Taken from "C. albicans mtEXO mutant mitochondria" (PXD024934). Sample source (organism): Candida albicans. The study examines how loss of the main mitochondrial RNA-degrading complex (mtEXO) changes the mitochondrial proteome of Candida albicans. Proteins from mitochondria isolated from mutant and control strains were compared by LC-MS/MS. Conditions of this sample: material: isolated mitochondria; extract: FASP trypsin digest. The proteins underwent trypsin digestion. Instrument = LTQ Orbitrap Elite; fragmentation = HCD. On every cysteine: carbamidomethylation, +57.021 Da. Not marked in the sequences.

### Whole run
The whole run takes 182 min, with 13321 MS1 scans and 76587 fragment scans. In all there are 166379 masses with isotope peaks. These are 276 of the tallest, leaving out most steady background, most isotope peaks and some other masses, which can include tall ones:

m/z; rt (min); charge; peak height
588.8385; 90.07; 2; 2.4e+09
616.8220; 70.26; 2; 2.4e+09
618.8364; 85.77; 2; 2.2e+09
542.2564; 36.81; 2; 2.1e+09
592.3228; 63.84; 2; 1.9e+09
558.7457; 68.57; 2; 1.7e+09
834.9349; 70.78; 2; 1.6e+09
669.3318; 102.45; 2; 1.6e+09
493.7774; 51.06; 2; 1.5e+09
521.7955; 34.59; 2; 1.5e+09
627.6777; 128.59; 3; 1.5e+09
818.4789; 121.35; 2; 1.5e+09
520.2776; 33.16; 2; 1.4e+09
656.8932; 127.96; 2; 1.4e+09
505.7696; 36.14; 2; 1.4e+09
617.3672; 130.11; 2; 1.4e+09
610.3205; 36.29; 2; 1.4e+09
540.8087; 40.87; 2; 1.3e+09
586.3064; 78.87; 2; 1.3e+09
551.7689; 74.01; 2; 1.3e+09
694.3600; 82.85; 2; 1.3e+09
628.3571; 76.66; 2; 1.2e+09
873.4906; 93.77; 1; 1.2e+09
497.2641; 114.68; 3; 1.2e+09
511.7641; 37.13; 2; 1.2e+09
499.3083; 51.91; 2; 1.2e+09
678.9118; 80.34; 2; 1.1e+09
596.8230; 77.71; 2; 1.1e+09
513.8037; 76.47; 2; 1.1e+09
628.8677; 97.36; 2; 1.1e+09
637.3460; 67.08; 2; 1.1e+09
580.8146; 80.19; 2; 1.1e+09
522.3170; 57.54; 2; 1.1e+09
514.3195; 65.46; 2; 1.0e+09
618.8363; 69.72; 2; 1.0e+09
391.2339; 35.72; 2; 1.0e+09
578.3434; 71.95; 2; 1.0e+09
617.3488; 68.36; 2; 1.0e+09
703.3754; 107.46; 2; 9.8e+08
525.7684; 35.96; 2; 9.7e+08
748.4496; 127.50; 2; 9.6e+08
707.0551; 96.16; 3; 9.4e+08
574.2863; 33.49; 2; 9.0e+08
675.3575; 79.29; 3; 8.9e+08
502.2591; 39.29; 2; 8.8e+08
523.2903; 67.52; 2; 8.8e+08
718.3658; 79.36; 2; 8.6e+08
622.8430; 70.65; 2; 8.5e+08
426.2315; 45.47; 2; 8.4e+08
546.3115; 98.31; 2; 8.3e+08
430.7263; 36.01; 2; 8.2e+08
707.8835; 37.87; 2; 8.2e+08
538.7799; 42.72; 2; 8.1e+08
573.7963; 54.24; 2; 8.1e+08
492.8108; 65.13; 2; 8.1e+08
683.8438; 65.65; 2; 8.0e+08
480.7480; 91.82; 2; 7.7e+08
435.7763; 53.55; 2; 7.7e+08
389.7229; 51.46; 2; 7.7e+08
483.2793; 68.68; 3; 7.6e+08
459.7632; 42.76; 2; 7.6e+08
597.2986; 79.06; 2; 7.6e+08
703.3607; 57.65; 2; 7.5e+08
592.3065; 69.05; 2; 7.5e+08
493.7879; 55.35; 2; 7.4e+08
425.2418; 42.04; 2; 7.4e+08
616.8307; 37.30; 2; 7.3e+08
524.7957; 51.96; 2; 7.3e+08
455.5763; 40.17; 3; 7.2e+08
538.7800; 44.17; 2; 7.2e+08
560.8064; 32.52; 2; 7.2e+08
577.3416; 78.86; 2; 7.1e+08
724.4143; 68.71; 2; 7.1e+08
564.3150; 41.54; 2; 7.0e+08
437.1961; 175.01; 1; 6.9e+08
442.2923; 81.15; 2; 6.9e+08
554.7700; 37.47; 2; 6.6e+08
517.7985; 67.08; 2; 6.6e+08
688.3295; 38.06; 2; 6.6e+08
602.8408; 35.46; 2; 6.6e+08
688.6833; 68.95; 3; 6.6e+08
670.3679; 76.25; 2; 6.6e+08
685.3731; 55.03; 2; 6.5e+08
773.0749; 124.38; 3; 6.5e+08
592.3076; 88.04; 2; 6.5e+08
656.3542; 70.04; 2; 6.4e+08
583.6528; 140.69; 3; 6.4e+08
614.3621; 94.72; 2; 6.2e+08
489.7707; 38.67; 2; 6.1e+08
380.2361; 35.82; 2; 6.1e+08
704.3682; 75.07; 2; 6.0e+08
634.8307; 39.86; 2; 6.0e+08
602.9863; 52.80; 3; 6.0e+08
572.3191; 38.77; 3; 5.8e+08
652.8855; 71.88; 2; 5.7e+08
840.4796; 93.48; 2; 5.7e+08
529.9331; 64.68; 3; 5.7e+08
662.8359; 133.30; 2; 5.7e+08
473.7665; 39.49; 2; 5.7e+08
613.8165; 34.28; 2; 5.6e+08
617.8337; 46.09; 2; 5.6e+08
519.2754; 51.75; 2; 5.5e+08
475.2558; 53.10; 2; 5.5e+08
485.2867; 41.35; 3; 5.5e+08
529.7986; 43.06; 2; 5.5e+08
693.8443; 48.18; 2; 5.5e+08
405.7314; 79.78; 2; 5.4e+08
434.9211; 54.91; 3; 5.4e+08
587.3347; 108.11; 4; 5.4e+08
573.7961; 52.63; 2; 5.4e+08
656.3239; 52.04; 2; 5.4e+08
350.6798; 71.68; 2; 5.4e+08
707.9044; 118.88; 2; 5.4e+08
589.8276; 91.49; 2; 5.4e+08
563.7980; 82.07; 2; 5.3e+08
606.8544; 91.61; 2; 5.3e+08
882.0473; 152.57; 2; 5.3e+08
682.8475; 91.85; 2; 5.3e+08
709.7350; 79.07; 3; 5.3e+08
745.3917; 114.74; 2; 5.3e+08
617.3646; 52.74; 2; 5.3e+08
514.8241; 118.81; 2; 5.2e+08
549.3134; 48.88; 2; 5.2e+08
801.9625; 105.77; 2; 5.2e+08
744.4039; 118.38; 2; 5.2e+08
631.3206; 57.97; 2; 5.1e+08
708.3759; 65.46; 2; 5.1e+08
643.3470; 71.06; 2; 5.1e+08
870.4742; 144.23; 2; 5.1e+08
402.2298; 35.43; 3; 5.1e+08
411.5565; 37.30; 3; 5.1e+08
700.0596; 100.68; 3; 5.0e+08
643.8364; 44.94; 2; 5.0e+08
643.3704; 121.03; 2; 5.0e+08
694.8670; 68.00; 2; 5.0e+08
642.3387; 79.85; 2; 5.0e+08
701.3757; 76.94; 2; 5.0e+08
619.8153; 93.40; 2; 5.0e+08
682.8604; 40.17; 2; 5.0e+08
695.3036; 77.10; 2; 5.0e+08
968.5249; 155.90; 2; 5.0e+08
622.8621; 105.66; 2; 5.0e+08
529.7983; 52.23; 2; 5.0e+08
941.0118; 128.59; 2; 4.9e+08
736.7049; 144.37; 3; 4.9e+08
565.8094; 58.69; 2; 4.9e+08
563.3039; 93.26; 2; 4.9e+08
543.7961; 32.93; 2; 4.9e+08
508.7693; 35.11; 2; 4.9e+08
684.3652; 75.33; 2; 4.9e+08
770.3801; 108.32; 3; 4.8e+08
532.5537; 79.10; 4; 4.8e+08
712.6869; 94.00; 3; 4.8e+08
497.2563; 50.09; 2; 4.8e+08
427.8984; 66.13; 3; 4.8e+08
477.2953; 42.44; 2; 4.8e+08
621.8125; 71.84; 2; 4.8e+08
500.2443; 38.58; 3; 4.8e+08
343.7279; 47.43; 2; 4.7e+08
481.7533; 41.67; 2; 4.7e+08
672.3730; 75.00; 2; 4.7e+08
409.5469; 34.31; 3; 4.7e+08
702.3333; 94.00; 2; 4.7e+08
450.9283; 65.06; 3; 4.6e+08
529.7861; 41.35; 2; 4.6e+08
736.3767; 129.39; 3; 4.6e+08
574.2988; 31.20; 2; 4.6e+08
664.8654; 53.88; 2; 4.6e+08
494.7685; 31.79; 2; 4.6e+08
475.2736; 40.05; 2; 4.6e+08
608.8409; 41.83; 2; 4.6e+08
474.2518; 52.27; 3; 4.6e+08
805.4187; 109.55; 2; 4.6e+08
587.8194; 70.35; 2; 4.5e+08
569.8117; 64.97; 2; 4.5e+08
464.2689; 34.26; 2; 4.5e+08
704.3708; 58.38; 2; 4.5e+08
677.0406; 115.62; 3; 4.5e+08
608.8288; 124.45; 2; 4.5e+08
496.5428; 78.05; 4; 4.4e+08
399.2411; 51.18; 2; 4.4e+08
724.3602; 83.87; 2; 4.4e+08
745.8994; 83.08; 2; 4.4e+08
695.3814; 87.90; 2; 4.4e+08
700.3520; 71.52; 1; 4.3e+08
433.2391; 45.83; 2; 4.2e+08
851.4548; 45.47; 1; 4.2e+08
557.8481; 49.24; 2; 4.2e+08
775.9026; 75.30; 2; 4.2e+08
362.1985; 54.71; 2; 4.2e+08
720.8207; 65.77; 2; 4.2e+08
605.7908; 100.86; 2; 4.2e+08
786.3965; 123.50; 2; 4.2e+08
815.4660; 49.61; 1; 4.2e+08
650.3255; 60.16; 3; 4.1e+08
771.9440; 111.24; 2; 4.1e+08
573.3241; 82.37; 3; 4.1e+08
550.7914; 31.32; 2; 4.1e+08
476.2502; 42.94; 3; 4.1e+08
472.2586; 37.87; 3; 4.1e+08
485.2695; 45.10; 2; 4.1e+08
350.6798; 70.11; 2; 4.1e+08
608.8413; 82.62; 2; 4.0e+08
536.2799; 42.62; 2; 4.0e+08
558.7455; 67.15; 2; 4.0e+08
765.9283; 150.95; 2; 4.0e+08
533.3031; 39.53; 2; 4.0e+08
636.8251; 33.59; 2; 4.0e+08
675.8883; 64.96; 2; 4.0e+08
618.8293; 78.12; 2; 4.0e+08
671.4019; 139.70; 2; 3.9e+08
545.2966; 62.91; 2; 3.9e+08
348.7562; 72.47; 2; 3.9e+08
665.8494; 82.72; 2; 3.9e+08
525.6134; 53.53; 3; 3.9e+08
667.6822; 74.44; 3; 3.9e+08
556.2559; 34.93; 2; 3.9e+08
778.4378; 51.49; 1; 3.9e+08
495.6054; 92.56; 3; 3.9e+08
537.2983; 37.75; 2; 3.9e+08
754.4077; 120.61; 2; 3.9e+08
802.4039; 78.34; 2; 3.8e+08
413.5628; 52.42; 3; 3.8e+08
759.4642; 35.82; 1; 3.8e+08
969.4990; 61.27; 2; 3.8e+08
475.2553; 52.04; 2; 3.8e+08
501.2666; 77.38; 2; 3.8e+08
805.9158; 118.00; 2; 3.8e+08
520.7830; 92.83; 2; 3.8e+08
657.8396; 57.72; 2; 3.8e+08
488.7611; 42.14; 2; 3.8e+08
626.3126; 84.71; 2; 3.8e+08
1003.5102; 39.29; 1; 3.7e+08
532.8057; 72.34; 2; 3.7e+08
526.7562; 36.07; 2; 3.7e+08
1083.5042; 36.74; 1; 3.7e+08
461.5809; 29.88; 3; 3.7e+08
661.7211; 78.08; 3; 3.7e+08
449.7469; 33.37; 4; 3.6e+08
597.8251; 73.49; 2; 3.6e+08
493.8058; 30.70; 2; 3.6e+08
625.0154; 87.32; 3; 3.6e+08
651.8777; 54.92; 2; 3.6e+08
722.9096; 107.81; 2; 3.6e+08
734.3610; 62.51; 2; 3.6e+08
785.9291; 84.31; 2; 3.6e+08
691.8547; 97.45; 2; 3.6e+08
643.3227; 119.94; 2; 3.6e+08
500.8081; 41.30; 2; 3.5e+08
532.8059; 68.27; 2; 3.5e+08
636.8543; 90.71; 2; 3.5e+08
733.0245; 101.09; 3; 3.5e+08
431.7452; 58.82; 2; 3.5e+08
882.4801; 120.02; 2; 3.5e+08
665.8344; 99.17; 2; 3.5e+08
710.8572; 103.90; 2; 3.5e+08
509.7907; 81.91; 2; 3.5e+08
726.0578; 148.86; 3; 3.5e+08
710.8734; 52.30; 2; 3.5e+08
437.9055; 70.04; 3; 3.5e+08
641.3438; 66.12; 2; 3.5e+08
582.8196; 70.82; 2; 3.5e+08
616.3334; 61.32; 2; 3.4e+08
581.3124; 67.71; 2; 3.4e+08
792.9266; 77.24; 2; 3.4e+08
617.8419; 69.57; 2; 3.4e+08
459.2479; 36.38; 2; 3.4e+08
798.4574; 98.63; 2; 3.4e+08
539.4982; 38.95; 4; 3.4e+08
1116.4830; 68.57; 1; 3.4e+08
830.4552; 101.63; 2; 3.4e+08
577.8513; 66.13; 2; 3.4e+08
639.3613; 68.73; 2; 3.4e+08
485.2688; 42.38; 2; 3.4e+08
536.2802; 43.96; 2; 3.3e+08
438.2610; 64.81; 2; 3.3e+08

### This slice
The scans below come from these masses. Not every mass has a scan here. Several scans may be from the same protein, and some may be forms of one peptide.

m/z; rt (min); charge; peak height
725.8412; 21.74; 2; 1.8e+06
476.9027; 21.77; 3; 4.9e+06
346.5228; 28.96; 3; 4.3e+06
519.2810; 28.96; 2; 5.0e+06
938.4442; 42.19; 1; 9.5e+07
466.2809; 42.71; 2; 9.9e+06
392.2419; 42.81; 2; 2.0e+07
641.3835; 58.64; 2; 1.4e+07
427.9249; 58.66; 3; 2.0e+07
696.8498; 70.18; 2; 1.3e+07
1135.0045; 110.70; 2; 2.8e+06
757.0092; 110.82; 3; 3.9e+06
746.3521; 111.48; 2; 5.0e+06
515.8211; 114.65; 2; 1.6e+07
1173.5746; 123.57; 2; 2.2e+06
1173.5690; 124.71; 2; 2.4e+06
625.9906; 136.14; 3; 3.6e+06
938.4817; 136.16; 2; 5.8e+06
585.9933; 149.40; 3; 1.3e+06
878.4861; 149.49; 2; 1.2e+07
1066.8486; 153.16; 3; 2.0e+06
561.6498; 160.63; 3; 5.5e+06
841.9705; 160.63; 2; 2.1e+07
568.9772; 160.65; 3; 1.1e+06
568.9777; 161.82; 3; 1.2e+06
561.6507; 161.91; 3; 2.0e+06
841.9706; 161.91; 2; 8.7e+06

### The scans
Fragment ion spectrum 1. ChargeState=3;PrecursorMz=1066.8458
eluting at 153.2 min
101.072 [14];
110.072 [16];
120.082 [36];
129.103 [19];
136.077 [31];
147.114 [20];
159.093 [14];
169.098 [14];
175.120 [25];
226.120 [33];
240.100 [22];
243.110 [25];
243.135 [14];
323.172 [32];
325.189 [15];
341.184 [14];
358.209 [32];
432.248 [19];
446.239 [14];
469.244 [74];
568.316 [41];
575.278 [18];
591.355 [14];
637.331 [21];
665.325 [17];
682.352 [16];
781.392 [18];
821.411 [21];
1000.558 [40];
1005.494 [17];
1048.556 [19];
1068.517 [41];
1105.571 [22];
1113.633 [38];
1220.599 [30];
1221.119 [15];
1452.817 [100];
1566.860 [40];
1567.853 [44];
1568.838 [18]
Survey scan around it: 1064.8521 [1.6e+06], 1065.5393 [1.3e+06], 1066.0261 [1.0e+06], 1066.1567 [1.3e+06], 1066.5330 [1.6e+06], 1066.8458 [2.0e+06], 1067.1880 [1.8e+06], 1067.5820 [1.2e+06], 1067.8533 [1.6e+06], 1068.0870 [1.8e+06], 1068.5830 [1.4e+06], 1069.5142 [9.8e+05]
Likeliest peptide: no peptide assigned

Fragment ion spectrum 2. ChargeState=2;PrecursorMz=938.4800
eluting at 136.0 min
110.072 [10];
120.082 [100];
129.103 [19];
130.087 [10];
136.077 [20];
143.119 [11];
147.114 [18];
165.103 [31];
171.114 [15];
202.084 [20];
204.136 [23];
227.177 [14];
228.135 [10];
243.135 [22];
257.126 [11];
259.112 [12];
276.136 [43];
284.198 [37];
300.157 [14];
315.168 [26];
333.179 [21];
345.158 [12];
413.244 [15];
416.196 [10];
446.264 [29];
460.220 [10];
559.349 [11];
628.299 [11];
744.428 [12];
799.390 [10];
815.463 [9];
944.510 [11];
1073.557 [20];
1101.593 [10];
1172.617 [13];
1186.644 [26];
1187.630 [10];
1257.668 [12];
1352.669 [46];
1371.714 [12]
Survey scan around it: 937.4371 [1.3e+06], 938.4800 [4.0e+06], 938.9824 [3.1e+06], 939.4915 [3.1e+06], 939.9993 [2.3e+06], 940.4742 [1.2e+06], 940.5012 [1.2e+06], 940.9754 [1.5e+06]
Likeliest peptide: FQSAANALEEANAIIEGK
Assignment confidence: 0.99
Peak annotations: 147.11 (y1); 204.14 (y2); 333.18 (y3); 446.26 (y4); 559.35 (y5); 744.43 (y7); 815.46 (y8); 944.51 (y9); 1073.56 (y10); 1186.64 (y11); 1257.67 (y12); 1371.71 (y13); 276.14 (b2); 129.10 (y1-H2O); 130.09 (y1-NH3); 315.17 (y3-H2O); 259.11 (b2-NH3); 345.16 (b3-H2O); 416.20 (b4-H2O); 227.18 (int II); 243.14 (int LE); 257.13 (int AAN); 300.16 (int IEG); 413.24 (int IIEG); 120.08 (immonium F)

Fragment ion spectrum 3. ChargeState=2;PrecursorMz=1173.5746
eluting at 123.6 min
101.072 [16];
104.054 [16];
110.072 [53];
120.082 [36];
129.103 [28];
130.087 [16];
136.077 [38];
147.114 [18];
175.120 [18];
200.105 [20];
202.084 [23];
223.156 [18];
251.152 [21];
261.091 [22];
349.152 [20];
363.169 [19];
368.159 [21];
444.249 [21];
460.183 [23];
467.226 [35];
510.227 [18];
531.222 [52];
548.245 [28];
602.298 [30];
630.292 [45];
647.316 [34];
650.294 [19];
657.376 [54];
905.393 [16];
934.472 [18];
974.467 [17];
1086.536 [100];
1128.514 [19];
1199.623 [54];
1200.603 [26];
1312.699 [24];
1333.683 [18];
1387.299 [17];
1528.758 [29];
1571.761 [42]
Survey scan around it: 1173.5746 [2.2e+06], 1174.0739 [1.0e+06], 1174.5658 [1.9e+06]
Likeliest peptide: SNASETDLSEILPEEVEEQVK
Assignment confidence: 0.90
Peak annotations: 147.11 (y1); 1086.54 (y9); 1199.62 (y10); 1312.70 (y11); 1528.76 (y13); 202.08 (b2); 905.39 (b9); 129.10 (y1-H2O); 130.09 (y1-NH3); 101.07 (immonium Q)

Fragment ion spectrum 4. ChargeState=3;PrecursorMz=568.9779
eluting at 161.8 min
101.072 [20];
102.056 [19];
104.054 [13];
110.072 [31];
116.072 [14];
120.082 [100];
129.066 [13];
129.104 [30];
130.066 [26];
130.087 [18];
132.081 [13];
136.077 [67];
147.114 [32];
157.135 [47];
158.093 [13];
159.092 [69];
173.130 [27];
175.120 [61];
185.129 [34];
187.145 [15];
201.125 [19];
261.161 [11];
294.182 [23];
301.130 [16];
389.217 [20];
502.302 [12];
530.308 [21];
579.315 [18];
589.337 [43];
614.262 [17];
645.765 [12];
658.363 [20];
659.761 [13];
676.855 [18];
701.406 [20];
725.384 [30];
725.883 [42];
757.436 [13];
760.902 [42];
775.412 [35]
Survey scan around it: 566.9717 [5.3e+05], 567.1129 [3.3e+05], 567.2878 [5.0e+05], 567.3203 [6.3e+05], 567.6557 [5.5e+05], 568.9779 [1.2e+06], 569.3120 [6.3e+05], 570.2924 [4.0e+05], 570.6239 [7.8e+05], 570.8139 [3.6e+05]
Likeliest peptide: unknown

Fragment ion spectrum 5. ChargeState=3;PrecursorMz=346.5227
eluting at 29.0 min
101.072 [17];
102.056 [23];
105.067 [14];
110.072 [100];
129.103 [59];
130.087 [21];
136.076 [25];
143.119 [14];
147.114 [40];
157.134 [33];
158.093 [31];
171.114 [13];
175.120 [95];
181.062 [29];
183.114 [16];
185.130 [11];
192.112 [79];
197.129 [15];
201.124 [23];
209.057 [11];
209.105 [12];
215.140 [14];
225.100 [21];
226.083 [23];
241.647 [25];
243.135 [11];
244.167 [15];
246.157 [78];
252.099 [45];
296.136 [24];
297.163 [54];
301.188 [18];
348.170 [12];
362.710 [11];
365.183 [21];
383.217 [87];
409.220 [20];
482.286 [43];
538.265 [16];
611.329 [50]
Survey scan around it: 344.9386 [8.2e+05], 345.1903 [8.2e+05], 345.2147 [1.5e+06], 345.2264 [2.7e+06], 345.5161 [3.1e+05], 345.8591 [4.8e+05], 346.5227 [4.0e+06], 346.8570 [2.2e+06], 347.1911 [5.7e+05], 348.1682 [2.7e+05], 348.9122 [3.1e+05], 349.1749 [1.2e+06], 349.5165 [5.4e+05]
Likeliest peptide: QNALEVHAR
Assignment confidence: 0.99
Peak annotations: 175.12 (y1); 246.16 (y2); 383.22 (y3); 192.11 (y3++); 482.29 (y4); 241.65 (y4++); 611.33 (y5); 362.71 (y6++); 158.09 (y1-NH3); 297.16 (y5-H2O++); 225.10 (b2-H2O); 226.08 (b2-NH3); 296.14 (b3-H2O); 409.22 (b4-H2O); 538.27 (b5-H2O); 101.07 (a1); 157.13 (int AL-CO); 185.13 (int AL); 209.11 (int HA); 215.14 (int LE-CO); 243.14 (int LE); 102.06 (immonium E); 110.07 (immonium H)

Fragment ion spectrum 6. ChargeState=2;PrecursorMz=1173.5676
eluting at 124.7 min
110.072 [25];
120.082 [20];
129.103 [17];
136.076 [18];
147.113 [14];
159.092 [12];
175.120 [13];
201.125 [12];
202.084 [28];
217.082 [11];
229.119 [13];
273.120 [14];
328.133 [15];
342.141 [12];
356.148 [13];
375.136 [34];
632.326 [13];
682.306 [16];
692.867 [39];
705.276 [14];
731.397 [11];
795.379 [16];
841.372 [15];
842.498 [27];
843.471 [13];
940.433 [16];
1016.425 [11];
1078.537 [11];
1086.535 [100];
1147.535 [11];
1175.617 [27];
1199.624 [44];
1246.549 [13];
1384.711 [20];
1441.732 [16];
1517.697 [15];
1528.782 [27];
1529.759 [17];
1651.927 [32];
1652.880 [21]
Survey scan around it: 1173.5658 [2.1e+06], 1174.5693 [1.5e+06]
The same precursor as scan 3. The peaks in common include scan 3's b2, y1, y9, y10 and y13.
Likeliest peptide: SNASETDLSEILPEEVEEQVK
Assignment confidence: 0.99
Peak annotations: 147.11 (y1); 632.33 (y5); 731.40 (y6); 1086.54 (y9); 1199.62 (y10); 1441.73 (y12); 1528.78 (y13); 202.08 (b2); 273.12 (b3); 705.28 (b7); 1147.54 (b11); 129.10 (y1-H2O); 342.14 (b4-H2O); 1016.43 (b10-H2O); 356.15 (int PEE)

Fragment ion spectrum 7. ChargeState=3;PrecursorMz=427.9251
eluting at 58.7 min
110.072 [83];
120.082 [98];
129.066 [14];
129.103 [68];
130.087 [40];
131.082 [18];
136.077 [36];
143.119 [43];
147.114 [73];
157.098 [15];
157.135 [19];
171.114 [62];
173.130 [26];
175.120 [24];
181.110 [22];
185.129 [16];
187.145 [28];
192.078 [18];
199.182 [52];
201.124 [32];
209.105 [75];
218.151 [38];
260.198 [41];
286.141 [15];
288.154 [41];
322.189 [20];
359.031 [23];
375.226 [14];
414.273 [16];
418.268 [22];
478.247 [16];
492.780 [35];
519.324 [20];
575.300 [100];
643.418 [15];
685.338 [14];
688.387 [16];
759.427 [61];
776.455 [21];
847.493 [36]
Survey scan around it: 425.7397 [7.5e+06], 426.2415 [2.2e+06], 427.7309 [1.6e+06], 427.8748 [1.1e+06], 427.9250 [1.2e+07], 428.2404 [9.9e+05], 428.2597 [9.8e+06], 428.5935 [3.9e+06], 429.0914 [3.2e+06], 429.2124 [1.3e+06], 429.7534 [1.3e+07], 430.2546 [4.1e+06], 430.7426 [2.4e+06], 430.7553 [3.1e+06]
Likeliest peptide: LIAHAGSLTSLAK
Assignment confidence: 0.99
Peak annotations: 147.11 (y1); 218.15 (y2); 418.27 (y4); 776.46 (y8); 847.49 (y9); 492.78 (y10++); 129.10 (y1-H2O); 130.09 (y1-NH3); 201.12 (y2-NH3); 759.43 (y8-NH3); 199.18 (a2); 322.19 (int IAH); 110.07 (immonium H)

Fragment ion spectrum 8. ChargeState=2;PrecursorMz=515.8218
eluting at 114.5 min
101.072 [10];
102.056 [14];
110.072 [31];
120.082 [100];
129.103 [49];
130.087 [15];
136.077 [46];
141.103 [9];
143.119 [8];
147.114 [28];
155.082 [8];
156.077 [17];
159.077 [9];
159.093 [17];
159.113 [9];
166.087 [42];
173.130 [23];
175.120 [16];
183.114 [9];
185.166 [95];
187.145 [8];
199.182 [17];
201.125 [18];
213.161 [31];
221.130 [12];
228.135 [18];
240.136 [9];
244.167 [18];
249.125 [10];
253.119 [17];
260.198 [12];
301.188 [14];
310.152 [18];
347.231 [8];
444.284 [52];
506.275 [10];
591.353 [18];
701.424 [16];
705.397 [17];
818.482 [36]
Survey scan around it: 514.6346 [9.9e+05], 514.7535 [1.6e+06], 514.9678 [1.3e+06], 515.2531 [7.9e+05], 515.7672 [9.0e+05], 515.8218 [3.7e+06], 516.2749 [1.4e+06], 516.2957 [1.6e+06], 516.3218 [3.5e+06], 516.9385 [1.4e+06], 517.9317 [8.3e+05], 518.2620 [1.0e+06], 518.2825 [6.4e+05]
Likeliest peptide: LVLNFPSLK
Assignment confidence: 0.99
Peak annotations: 147.11 (y1); 260.20 (y2); 347.23 (y3); 444.28 (y4); 591.35 (y5); 705.40 (y6); 818.48 (y7); 213.16 (b2); 129.10 (y1-H2O); 130.09 (y1-NH3); 185.17 (a2); 173.13 (int SL-CO); 183.11 (int SL-H2O); 201.13 (int SL); 228.14 (int LN); 120.08 (immonium F)

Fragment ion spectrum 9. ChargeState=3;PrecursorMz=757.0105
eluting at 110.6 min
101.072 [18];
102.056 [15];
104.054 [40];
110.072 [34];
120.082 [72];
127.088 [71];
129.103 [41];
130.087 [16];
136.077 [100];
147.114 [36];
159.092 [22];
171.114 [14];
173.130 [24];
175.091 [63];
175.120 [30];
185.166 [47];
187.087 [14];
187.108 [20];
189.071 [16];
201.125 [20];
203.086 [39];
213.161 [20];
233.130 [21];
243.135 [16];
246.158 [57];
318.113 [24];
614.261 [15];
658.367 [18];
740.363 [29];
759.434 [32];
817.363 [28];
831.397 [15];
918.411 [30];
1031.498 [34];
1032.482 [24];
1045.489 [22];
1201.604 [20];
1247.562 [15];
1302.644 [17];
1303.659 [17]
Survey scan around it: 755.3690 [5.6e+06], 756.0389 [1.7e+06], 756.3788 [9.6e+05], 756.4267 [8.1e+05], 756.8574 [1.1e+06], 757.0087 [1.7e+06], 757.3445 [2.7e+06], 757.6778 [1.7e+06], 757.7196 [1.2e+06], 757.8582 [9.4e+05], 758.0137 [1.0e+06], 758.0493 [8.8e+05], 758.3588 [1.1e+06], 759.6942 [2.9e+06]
Likeliest peptide: AMMGEFDGQTGILTGHFDDAR
Assignment confidence: 0.90
Peak annotations: 175.12 (y1); 246.16 (y2); 817.36 (y7); 918.41 (y8); 1031.50 (y9); 1201.60 (y11); 1302.64 (y12); 203.09 (b2); 175.09 (a2); 318.11 (int MGE); 101.07 (immonium Q); 102.06 (immonium E); 104.05 (immonium M); 110.07 (immonium H); 120.08 (immonium F)

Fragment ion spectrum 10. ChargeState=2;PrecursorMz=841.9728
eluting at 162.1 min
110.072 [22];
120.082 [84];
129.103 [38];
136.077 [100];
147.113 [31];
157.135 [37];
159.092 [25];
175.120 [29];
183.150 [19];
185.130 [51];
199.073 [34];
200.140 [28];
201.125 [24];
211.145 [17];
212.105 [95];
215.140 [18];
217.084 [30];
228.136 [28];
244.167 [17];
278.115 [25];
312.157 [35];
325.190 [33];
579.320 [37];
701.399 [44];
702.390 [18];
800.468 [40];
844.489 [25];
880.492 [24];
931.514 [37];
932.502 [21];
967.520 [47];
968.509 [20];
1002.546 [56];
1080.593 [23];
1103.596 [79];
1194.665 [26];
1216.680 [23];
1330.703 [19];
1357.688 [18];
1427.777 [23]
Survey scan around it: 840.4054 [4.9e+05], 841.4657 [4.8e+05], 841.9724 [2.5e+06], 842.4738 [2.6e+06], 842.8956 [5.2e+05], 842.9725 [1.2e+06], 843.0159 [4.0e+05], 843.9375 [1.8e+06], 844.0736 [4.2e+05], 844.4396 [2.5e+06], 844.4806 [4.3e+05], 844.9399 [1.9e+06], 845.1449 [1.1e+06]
Likeliest peptide: AIAPNLTAMVGELVGAR
Assignment confidence: 0.99
Peak annotations: 175.12 (y1); 701.40 (y7); 800.47 (y8); 931.51 (y9); 1002.55 (y10); 1103.60 (y11); 1216.68 (y12); 1427.78 (y14); 185.13 (b2); 157.14 (a2); 228.14 (int VGA); 325.19 (int PNL)

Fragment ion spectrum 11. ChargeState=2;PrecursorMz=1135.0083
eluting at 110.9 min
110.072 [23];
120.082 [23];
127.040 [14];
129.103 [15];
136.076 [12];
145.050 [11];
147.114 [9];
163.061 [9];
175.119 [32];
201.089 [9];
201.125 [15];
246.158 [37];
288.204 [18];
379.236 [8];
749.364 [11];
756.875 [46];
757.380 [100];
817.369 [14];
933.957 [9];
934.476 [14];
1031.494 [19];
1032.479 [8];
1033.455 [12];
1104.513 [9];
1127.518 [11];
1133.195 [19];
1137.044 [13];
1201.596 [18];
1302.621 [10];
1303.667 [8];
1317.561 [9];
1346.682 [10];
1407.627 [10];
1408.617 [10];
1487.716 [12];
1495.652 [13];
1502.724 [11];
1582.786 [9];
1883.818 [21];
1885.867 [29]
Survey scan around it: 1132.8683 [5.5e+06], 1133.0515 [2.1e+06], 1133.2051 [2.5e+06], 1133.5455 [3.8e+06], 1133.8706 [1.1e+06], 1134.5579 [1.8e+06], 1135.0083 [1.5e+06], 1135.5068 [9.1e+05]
The same neutral mass as scan 9, at another charge and at about the same time. Shared peaks include scan 9's y1, y2, y7, y9, y11 and y12.
Likeliest peptide: AMMGEFDGQTGILTGHFDDAR
Assignment confidence: 0.90
Peak annotations: 175.12 (y1); 246.16 (y2); 817.37 (y7); 1031.49 (y9); 1201.60 (y11); 1302.62 (y12); 1487.72 (y14); 110.07 (immonium H); 120.08 (immonium F)

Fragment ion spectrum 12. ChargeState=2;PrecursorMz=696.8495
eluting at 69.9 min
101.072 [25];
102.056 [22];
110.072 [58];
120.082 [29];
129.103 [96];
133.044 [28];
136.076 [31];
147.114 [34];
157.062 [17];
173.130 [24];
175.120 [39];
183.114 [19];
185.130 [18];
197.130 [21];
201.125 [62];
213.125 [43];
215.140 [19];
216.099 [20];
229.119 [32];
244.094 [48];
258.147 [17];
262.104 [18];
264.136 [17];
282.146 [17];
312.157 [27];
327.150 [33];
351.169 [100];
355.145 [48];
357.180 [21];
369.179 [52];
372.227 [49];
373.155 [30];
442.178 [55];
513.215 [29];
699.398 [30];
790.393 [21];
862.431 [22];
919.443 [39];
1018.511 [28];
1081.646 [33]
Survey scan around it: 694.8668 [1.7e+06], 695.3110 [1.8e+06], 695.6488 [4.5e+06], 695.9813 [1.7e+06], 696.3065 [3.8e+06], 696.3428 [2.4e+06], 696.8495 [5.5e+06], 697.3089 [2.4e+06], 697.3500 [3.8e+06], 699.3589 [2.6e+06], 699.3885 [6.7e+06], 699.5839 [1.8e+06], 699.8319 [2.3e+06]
Likeliest peptide: SSSLVEDLNTAEK
Assignment confidence: 0.90
Peak annotations: 147.11 (y1); 790.39 (y7); 919.44 (y8); 1018.51 (y9); 262.10 (b3); 129.10 (y1-H2O); 258.15 (y2-H2O); 157.06 (b2-H2O); 244.09 (b3-H2O); 357.18 (b4-H2O); 102.06 (immonium E)

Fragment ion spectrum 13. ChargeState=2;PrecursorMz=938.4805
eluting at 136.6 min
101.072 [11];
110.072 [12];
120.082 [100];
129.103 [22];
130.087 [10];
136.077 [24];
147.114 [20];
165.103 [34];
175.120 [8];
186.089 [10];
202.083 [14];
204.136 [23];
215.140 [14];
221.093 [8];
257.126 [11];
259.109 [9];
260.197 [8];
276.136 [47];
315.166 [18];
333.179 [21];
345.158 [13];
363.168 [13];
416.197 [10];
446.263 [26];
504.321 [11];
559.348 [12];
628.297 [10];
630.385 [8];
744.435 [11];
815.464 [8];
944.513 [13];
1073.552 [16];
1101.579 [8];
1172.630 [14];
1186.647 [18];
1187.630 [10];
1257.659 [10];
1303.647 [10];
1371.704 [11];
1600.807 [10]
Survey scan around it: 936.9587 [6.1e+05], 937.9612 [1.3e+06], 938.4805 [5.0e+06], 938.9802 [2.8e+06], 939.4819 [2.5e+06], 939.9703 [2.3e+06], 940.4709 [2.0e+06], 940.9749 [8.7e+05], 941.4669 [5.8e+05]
Same precursor as scan 2. The peaks in common include that scan's y5, y7, y8, y9, y10, y11, y12 and y13.
Likeliest peptide: FQSAANALEEANAIIEGK
Assignment confidence: 0.99
Peak annotations: 147.11 (y1); 204.14 (y2); 333.18 (y3); 446.26 (y4); 559.35 (y5); 630.39 (y6); 744.44 (y7); 815.46 (y8); 944.51 (y9); 1073.55 (y10); 1186.65 (y11); 1257.66 (y12); 1371.70 (y13); 1600.81 (y16); 276.14 (b2); 363.17 (b3); 129.10 (y1-H2O); 130.09 (y1-NH3); 315.17 (y3-H2O); 259.11 (b2-NH3); 345.16 (b3-H2O); 416.20 (b4-H2O); 186.09 (int AN); 257.13 (int AAN); 101.07 (immonium Q); 120.08 (immonium F)

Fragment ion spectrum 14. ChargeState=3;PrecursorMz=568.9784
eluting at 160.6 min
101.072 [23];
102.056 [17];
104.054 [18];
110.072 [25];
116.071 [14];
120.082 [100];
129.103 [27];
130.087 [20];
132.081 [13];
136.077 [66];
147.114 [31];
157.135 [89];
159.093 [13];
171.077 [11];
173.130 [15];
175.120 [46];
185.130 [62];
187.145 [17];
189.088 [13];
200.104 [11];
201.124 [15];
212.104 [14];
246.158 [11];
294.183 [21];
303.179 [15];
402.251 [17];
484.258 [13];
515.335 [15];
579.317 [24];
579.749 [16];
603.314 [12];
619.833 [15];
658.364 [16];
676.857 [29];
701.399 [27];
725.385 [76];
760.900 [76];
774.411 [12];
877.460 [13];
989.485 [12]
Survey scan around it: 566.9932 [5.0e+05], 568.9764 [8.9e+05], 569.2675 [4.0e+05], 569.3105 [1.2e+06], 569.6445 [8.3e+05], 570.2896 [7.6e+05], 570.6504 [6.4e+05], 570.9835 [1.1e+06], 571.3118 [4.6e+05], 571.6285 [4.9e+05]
Likeliest peptide: none found

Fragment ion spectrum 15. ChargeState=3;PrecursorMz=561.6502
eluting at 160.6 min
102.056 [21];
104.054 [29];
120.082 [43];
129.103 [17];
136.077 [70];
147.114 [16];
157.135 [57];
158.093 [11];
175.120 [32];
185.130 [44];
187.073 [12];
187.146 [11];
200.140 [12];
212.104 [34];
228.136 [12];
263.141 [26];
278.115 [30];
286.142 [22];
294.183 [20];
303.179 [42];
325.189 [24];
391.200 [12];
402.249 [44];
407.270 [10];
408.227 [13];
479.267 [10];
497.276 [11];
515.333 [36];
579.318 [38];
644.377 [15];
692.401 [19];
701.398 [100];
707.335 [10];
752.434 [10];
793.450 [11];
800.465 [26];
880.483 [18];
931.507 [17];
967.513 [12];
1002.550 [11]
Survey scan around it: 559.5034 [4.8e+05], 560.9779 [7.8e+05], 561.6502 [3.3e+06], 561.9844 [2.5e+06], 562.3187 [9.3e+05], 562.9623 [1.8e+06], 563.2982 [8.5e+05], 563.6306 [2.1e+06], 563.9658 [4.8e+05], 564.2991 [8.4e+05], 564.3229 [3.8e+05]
The same neutral mass as scan 10, in a different charge state. Recurring here: that scan's b2, y1, y7, y8, y9 and y10.
Likeliest peptide: AIAPNLTAMVGELVGAR
Assignment confidence: 0.99
Peak annotations: 175.12 (y1); 303.18 (y3); 402.25 (y4); 515.33 (y5); 644.38 (y6); 701.40 (y7); 800.47 (y8); 931.51 (y9); 1002.55 (y10); 185.13 (b2); 752.43 (b8); 158.09 (y1-NH3); 157.14 (a2); 187.07 (int GE); 200.14 (int NL-CO); 212.10 (int PN); 228.14 (int NL); 286.14 (int VGE); 325.19 (int PNL); 497.28 (int PNLTA); 102.06 (immonium E); 104.05 (immonium M)

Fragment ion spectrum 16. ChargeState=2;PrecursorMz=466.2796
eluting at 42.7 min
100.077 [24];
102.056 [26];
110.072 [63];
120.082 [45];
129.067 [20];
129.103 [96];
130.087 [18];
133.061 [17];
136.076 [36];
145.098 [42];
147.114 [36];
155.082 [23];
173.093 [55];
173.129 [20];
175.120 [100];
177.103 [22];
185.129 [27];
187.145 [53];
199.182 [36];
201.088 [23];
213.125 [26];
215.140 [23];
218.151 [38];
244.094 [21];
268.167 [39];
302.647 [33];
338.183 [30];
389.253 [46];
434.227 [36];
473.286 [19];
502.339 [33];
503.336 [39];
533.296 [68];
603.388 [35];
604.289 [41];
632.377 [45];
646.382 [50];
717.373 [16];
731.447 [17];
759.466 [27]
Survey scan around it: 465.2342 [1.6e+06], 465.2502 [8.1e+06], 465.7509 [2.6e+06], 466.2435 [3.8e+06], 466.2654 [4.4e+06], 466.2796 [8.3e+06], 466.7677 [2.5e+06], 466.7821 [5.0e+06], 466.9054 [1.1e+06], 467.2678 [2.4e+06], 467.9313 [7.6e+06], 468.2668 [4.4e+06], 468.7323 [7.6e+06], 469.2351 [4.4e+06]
Likeliest peptide: ATLIVSEAK
Assignment confidence: 0.99
Peak annotations: 147.11 (y1); 218.15 (y2); 434.23 (y4); 533.30 (y5); 646.38 (y6); 759.47 (y7); 173.09 (b2); 129.10 (y1-H2O); 130.09 (y1-NH3); 155.08 (b2-H2O); 268.17 (b3-H2O); 145.10 (a2); 102.06 (immonium E)

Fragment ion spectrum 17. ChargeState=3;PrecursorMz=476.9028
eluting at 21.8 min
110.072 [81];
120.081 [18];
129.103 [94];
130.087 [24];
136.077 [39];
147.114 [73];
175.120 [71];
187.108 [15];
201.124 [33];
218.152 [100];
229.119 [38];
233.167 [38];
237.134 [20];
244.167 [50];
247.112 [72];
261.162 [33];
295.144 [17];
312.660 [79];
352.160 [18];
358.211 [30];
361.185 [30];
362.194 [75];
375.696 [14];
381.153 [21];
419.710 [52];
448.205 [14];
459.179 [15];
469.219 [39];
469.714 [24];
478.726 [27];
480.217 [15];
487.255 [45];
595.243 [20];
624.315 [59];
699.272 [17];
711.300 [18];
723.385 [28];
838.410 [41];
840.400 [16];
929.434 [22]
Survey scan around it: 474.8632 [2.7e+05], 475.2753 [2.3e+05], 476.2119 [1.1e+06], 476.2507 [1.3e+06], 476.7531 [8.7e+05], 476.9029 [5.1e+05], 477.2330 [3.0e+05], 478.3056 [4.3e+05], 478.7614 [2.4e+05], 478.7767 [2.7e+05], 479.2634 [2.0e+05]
Likeliest peptide: SHNHLAYETTQK
Assignment confidence: 0.60
Peak annotations: 147.11 (y1); 840.40 (y7); 295.14 (b5++); 129.10 (y1-H2O); 130.09 (y1-NH3); 358.21 (y3-H2O); 459.18 (b4-NH3); 110.07 (immonium H); 136.08 (immonium Y)

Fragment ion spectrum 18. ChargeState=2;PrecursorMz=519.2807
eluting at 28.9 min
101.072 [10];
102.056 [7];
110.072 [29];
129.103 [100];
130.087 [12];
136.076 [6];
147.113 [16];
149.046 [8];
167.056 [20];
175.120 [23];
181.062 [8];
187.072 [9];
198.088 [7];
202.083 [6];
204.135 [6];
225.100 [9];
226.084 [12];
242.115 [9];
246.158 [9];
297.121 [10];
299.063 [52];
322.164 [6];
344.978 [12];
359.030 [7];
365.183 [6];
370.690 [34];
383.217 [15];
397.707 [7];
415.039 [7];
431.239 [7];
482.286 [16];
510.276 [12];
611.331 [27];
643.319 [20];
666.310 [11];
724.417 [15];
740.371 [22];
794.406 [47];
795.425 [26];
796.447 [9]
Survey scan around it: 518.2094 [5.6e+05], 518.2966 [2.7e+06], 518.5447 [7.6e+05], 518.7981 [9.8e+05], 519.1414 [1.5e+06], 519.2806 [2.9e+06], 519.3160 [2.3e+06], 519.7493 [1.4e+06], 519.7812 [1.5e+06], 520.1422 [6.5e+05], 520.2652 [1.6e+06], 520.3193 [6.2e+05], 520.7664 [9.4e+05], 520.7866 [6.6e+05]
Same neutral mass as scan 5, in a different charge state and at about the same time. The peaks in common include that scan's y1, y2, y3, y4 and y5.
Likeliest peptide: QNALEVHAR
Assignment confidence: 0.99
Peak annotations: 175.12 (y1); 246.16 (y2); 383.22 (y3); 482.29 (y4); 611.33 (y5); 724.42 (y6); 225.10 (b2-H2O); 226.08 (b2-NH3); 297.12 (b3-NH3); 101.07 (a1); 510.28 (parent-H2O++); 102.06 (immonium E); 110.07 (immonium H)

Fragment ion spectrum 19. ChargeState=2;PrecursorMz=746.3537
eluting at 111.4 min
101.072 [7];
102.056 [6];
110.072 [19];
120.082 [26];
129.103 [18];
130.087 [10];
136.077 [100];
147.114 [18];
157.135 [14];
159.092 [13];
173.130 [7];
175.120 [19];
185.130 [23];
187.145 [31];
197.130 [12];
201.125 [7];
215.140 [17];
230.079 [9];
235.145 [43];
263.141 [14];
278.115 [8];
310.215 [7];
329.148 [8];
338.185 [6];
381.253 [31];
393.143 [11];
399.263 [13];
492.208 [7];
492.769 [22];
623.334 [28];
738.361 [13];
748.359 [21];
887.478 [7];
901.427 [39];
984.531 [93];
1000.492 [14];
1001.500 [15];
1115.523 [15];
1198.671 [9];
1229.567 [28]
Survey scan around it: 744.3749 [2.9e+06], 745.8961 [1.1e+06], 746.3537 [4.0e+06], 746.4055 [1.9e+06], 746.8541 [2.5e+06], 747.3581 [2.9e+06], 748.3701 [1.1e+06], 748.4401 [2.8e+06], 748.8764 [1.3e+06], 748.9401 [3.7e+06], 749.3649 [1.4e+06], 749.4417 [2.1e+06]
Likeliest peptide: VYNDVYDWVYR
Assignment confidence: 0.99
Peak annotations: 175.12 (y1); 338.19 (y2); 623.33 (y4); 738.36 (y5); 901.43 (y6); 1000.49 (y7); 1115.52 (y8); 1229.57 (y9); 263.14 (b2); 492.21 (b4); 235.15 (a2); 230.08 (int ND); 278.12 (int YN); 329.15 (int NDV); 393.14 (int YND); 136.08 (immonium Y); 159.09 (immonium W); 1001.50 (y7 isotope)

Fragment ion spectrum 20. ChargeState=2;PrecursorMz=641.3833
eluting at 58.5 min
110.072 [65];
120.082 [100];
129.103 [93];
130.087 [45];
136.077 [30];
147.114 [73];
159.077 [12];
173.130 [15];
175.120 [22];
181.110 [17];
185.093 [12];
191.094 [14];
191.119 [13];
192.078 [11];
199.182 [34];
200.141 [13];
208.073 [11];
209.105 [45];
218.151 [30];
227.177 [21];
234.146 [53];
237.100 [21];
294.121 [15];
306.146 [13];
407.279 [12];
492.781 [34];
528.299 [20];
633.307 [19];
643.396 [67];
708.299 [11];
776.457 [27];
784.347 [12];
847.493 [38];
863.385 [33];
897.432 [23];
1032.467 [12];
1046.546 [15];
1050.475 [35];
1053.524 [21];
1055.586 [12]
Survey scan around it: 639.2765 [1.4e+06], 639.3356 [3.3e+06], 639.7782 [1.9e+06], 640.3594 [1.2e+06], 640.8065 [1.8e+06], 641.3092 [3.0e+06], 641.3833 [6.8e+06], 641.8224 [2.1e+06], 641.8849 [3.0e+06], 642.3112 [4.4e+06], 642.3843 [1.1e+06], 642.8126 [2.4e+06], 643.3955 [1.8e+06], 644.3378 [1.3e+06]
The same neutral mass as scan 7, in a different charge state and at about the same time. Recurring here: scan 7's y1, y2, y8, y9 and y10++.
Likeliest peptide: LIAHAGSLTSLAK
Assignment confidence: 0.99
Peak annotations: 147.11 (y1); 218.15 (y2); 776.46 (y8); 847.49 (y9); 492.78 (y10++); 1055.59 (y11); 528.30 (y11++); 227.18 (b2); 129.10 (y1-H2O); 130.09 (y1-NH3); 200.14 (y2-H2O); 199.18 (a2); 110.07 (immonium H)

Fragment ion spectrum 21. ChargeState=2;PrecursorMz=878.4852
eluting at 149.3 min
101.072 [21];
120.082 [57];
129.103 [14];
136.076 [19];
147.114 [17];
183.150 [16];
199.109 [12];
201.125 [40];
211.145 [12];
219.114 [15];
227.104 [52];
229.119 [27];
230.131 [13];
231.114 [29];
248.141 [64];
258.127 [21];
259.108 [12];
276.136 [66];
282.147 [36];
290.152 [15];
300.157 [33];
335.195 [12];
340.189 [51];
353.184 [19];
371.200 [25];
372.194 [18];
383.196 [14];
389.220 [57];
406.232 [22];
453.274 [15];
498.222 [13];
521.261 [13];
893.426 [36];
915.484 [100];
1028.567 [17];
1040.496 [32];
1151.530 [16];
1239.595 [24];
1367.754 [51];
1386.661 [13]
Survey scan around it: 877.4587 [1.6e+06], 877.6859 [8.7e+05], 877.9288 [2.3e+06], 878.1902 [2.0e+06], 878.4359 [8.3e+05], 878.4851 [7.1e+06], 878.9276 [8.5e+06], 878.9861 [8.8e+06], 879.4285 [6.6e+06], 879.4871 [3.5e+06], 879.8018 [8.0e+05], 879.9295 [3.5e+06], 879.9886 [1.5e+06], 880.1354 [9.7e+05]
Likeliest peptide: QFLPELLPGLDDSALK
Assignment confidence: 0.90
Peak annotations: 147.11 (y1); 915.48 (y9); 1028.57 (y10); 1367.75 (y13); 276.14 (b2); 389.22 (b3); 129.10 (y1-H2O); 258.13 (b2-H2O); 259.11 (b2-NH3); 372.19 (b3-NH3); 101.07 (a1); 248.14 (a2); 183.15 (int LP-CO); 199.11 (int PE-CO); 201.13 (int LD-CO); 211.15 (int LP); 227.10 (int PE); 229.12 (int LD); 340.19 (int LPE); 383.20 (int PGLD); 453.27 (int LPEL); 498.22 (int PGLDD); 120.08 (immonium F)

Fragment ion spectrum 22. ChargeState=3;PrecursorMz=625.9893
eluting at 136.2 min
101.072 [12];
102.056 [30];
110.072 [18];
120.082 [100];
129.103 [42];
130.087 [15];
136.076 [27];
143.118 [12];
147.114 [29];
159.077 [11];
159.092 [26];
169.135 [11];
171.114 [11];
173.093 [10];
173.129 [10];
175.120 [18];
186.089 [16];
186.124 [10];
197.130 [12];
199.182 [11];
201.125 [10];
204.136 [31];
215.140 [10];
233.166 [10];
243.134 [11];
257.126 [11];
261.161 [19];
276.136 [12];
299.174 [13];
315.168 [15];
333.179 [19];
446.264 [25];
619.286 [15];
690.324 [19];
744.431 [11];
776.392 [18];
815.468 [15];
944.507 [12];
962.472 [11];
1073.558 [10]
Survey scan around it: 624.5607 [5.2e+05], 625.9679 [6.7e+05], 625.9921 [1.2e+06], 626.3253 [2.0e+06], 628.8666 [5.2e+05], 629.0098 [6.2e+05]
Same neutral mass as scan 13, in a different charge state and at about the same time. The peaks in common include that scan's y1, y2, y3, y4, y7, y8, y9 and y10.
Likeliest peptide: FQSAANALEEANAIIEGK
Assignment confidence: 0.99
Peak annotations: 147.11 (y1); 204.14 (y2); 333.18 (y3); 446.26 (y4); 744.43 (y7); 815.47 (y8); 944.51 (y9); 1073.56 (y10); 276.14 (b2); 619.29 (b6); 690.32 (b7); 129.10 (y1-H2O); 130.09 (y1-NH3); 186.12 (y2-H2O); 315.17 (y3-H2O); 159.08 (int SA); 186.09 (int AN); 215.14 (int LE-CO); 243.13 (int LE); 257.13 (int AAN); 299.17 (int NAL); 101.07 (immonium Q); 102.06 (immonium E); 120.08 (immonium F)

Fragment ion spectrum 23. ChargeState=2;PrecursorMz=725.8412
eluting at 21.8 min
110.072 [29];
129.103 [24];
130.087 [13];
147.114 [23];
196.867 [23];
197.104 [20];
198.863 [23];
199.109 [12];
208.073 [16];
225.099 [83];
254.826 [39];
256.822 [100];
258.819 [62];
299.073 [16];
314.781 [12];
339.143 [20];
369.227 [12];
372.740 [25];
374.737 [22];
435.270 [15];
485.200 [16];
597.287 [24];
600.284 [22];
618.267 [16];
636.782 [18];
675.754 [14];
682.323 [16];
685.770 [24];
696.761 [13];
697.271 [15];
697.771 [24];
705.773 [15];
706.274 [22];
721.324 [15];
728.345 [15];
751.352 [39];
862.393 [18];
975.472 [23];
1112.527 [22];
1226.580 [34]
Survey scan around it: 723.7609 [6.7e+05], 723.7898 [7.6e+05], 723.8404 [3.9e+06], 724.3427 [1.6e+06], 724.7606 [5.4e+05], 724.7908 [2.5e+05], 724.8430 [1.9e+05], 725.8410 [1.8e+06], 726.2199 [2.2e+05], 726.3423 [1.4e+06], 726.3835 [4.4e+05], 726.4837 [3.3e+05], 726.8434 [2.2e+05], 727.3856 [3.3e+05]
Likeliest peptide: SHNHLAYETTQK, carrying a sodium ion in place of a proton (+21.982 Da) at an undetermined site
Assignment confidence: 0.90
Peak annotations: 147.11 (y1); 862.39 (y7); 975.47 (y8); 1112.53 (y9); 1226.58 (y10); 682.32 (y11++); 225.10 (b2); 339.14 (b3); 129.10 (y1-H2O); 130.09 (y1-NH3); 197.10 (a2); 110.07 (immonium H)

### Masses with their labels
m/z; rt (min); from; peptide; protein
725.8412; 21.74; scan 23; SHNHLAYETTQK with a sodium ion in place of a proton (+21.982 Da); the site is not settled; Calcineurin-like phosphoesterase domain-containing protein (Q5A7P8)
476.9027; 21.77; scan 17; SHNHLAYETTQK (uncertain); Calcineurin-like phosphoesterase domain-containing protein (Q5A7P8), if the peptide is right
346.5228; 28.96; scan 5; QNALEVHAR; Calcineurin-like phosphoesterase domain-containing protein (Q5A7P8)
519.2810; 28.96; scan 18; QNALEVHAR; Calcineurin-like phosphoesterase domain-containing protein (Q5A7P8)
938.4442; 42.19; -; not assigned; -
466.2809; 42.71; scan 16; ATLIVSEAK; NOP58
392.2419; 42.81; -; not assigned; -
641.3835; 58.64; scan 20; LIAHAGSLTSLAK; NOP58
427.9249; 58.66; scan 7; LIAHAGSLTSLAK; NOP58
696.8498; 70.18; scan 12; SSSLVEDLNTAEK; NOP58
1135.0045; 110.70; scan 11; AMMGEFDGQTGILTGHFDDAR; Calcineurin-like phosphoesterase domain-containing protein (Q5A7P8)
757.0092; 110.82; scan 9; AMMGEFDGQTGILTGHFDDAR; Calcineurin-like phosphoesterase domain-containing protein (Q5A7P8)
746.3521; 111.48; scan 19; VYNDVYDWVYR; Calcineurin-like phosphoesterase domain-containing protein (Q5A7P8)
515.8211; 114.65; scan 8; LVLNFPSLK; Calcineurin-like phosphoesterase domain-containing protein (Q5A7P8)
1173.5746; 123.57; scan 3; SNASETDLSEILPEEVEEQVK; NOP58
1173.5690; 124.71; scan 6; SNASETDLSEILPEEVEEQVK; NOP58
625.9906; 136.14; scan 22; FQSAANALEEANAIIEGK; NOP58
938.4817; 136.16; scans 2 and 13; FQSAANALEEANAIIEGK; NOP58
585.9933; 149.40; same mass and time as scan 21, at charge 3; QFLPELLPGLDDSALK; NOP58
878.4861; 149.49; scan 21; QFLPELLPGLDDSALK; NOP58
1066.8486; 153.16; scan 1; not assigned; -
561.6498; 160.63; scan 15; AIAPNLTAMVGELVGAR; NOP58
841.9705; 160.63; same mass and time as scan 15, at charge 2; AIAPNLTAMVGELVGAR; NOP58
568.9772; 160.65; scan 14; not assigned; -
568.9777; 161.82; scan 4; not assigned; -
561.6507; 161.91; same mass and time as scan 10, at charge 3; AIAPNLTAMVGELVGAR; NOP58
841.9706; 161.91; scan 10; AIAPNLTAMVGELVGAR; NOP58

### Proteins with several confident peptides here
- Scans 2, 3, 6, 7, 10, 12, 13, 15, 16, 20, 21 and 22: 7 peptides of Nucleolar protein 58 (NOP58, Q59S06). These scans cover residues 25-37, 50-67, 85-93, 122-137, 216-236 and 282-311 of its 516 residues.
- Scans 5, 8, 9, 11, 18, 19 and 23: 5 peptides of Calcineurin-like phosphoesterase domain-containing protein (CAALFM_C300470WA, Q5A7P8). These scans cover residues 65-73, 168-176, 202-212, 349-360 and 416-436 of its 477 residues. Scan 17 may belong here too.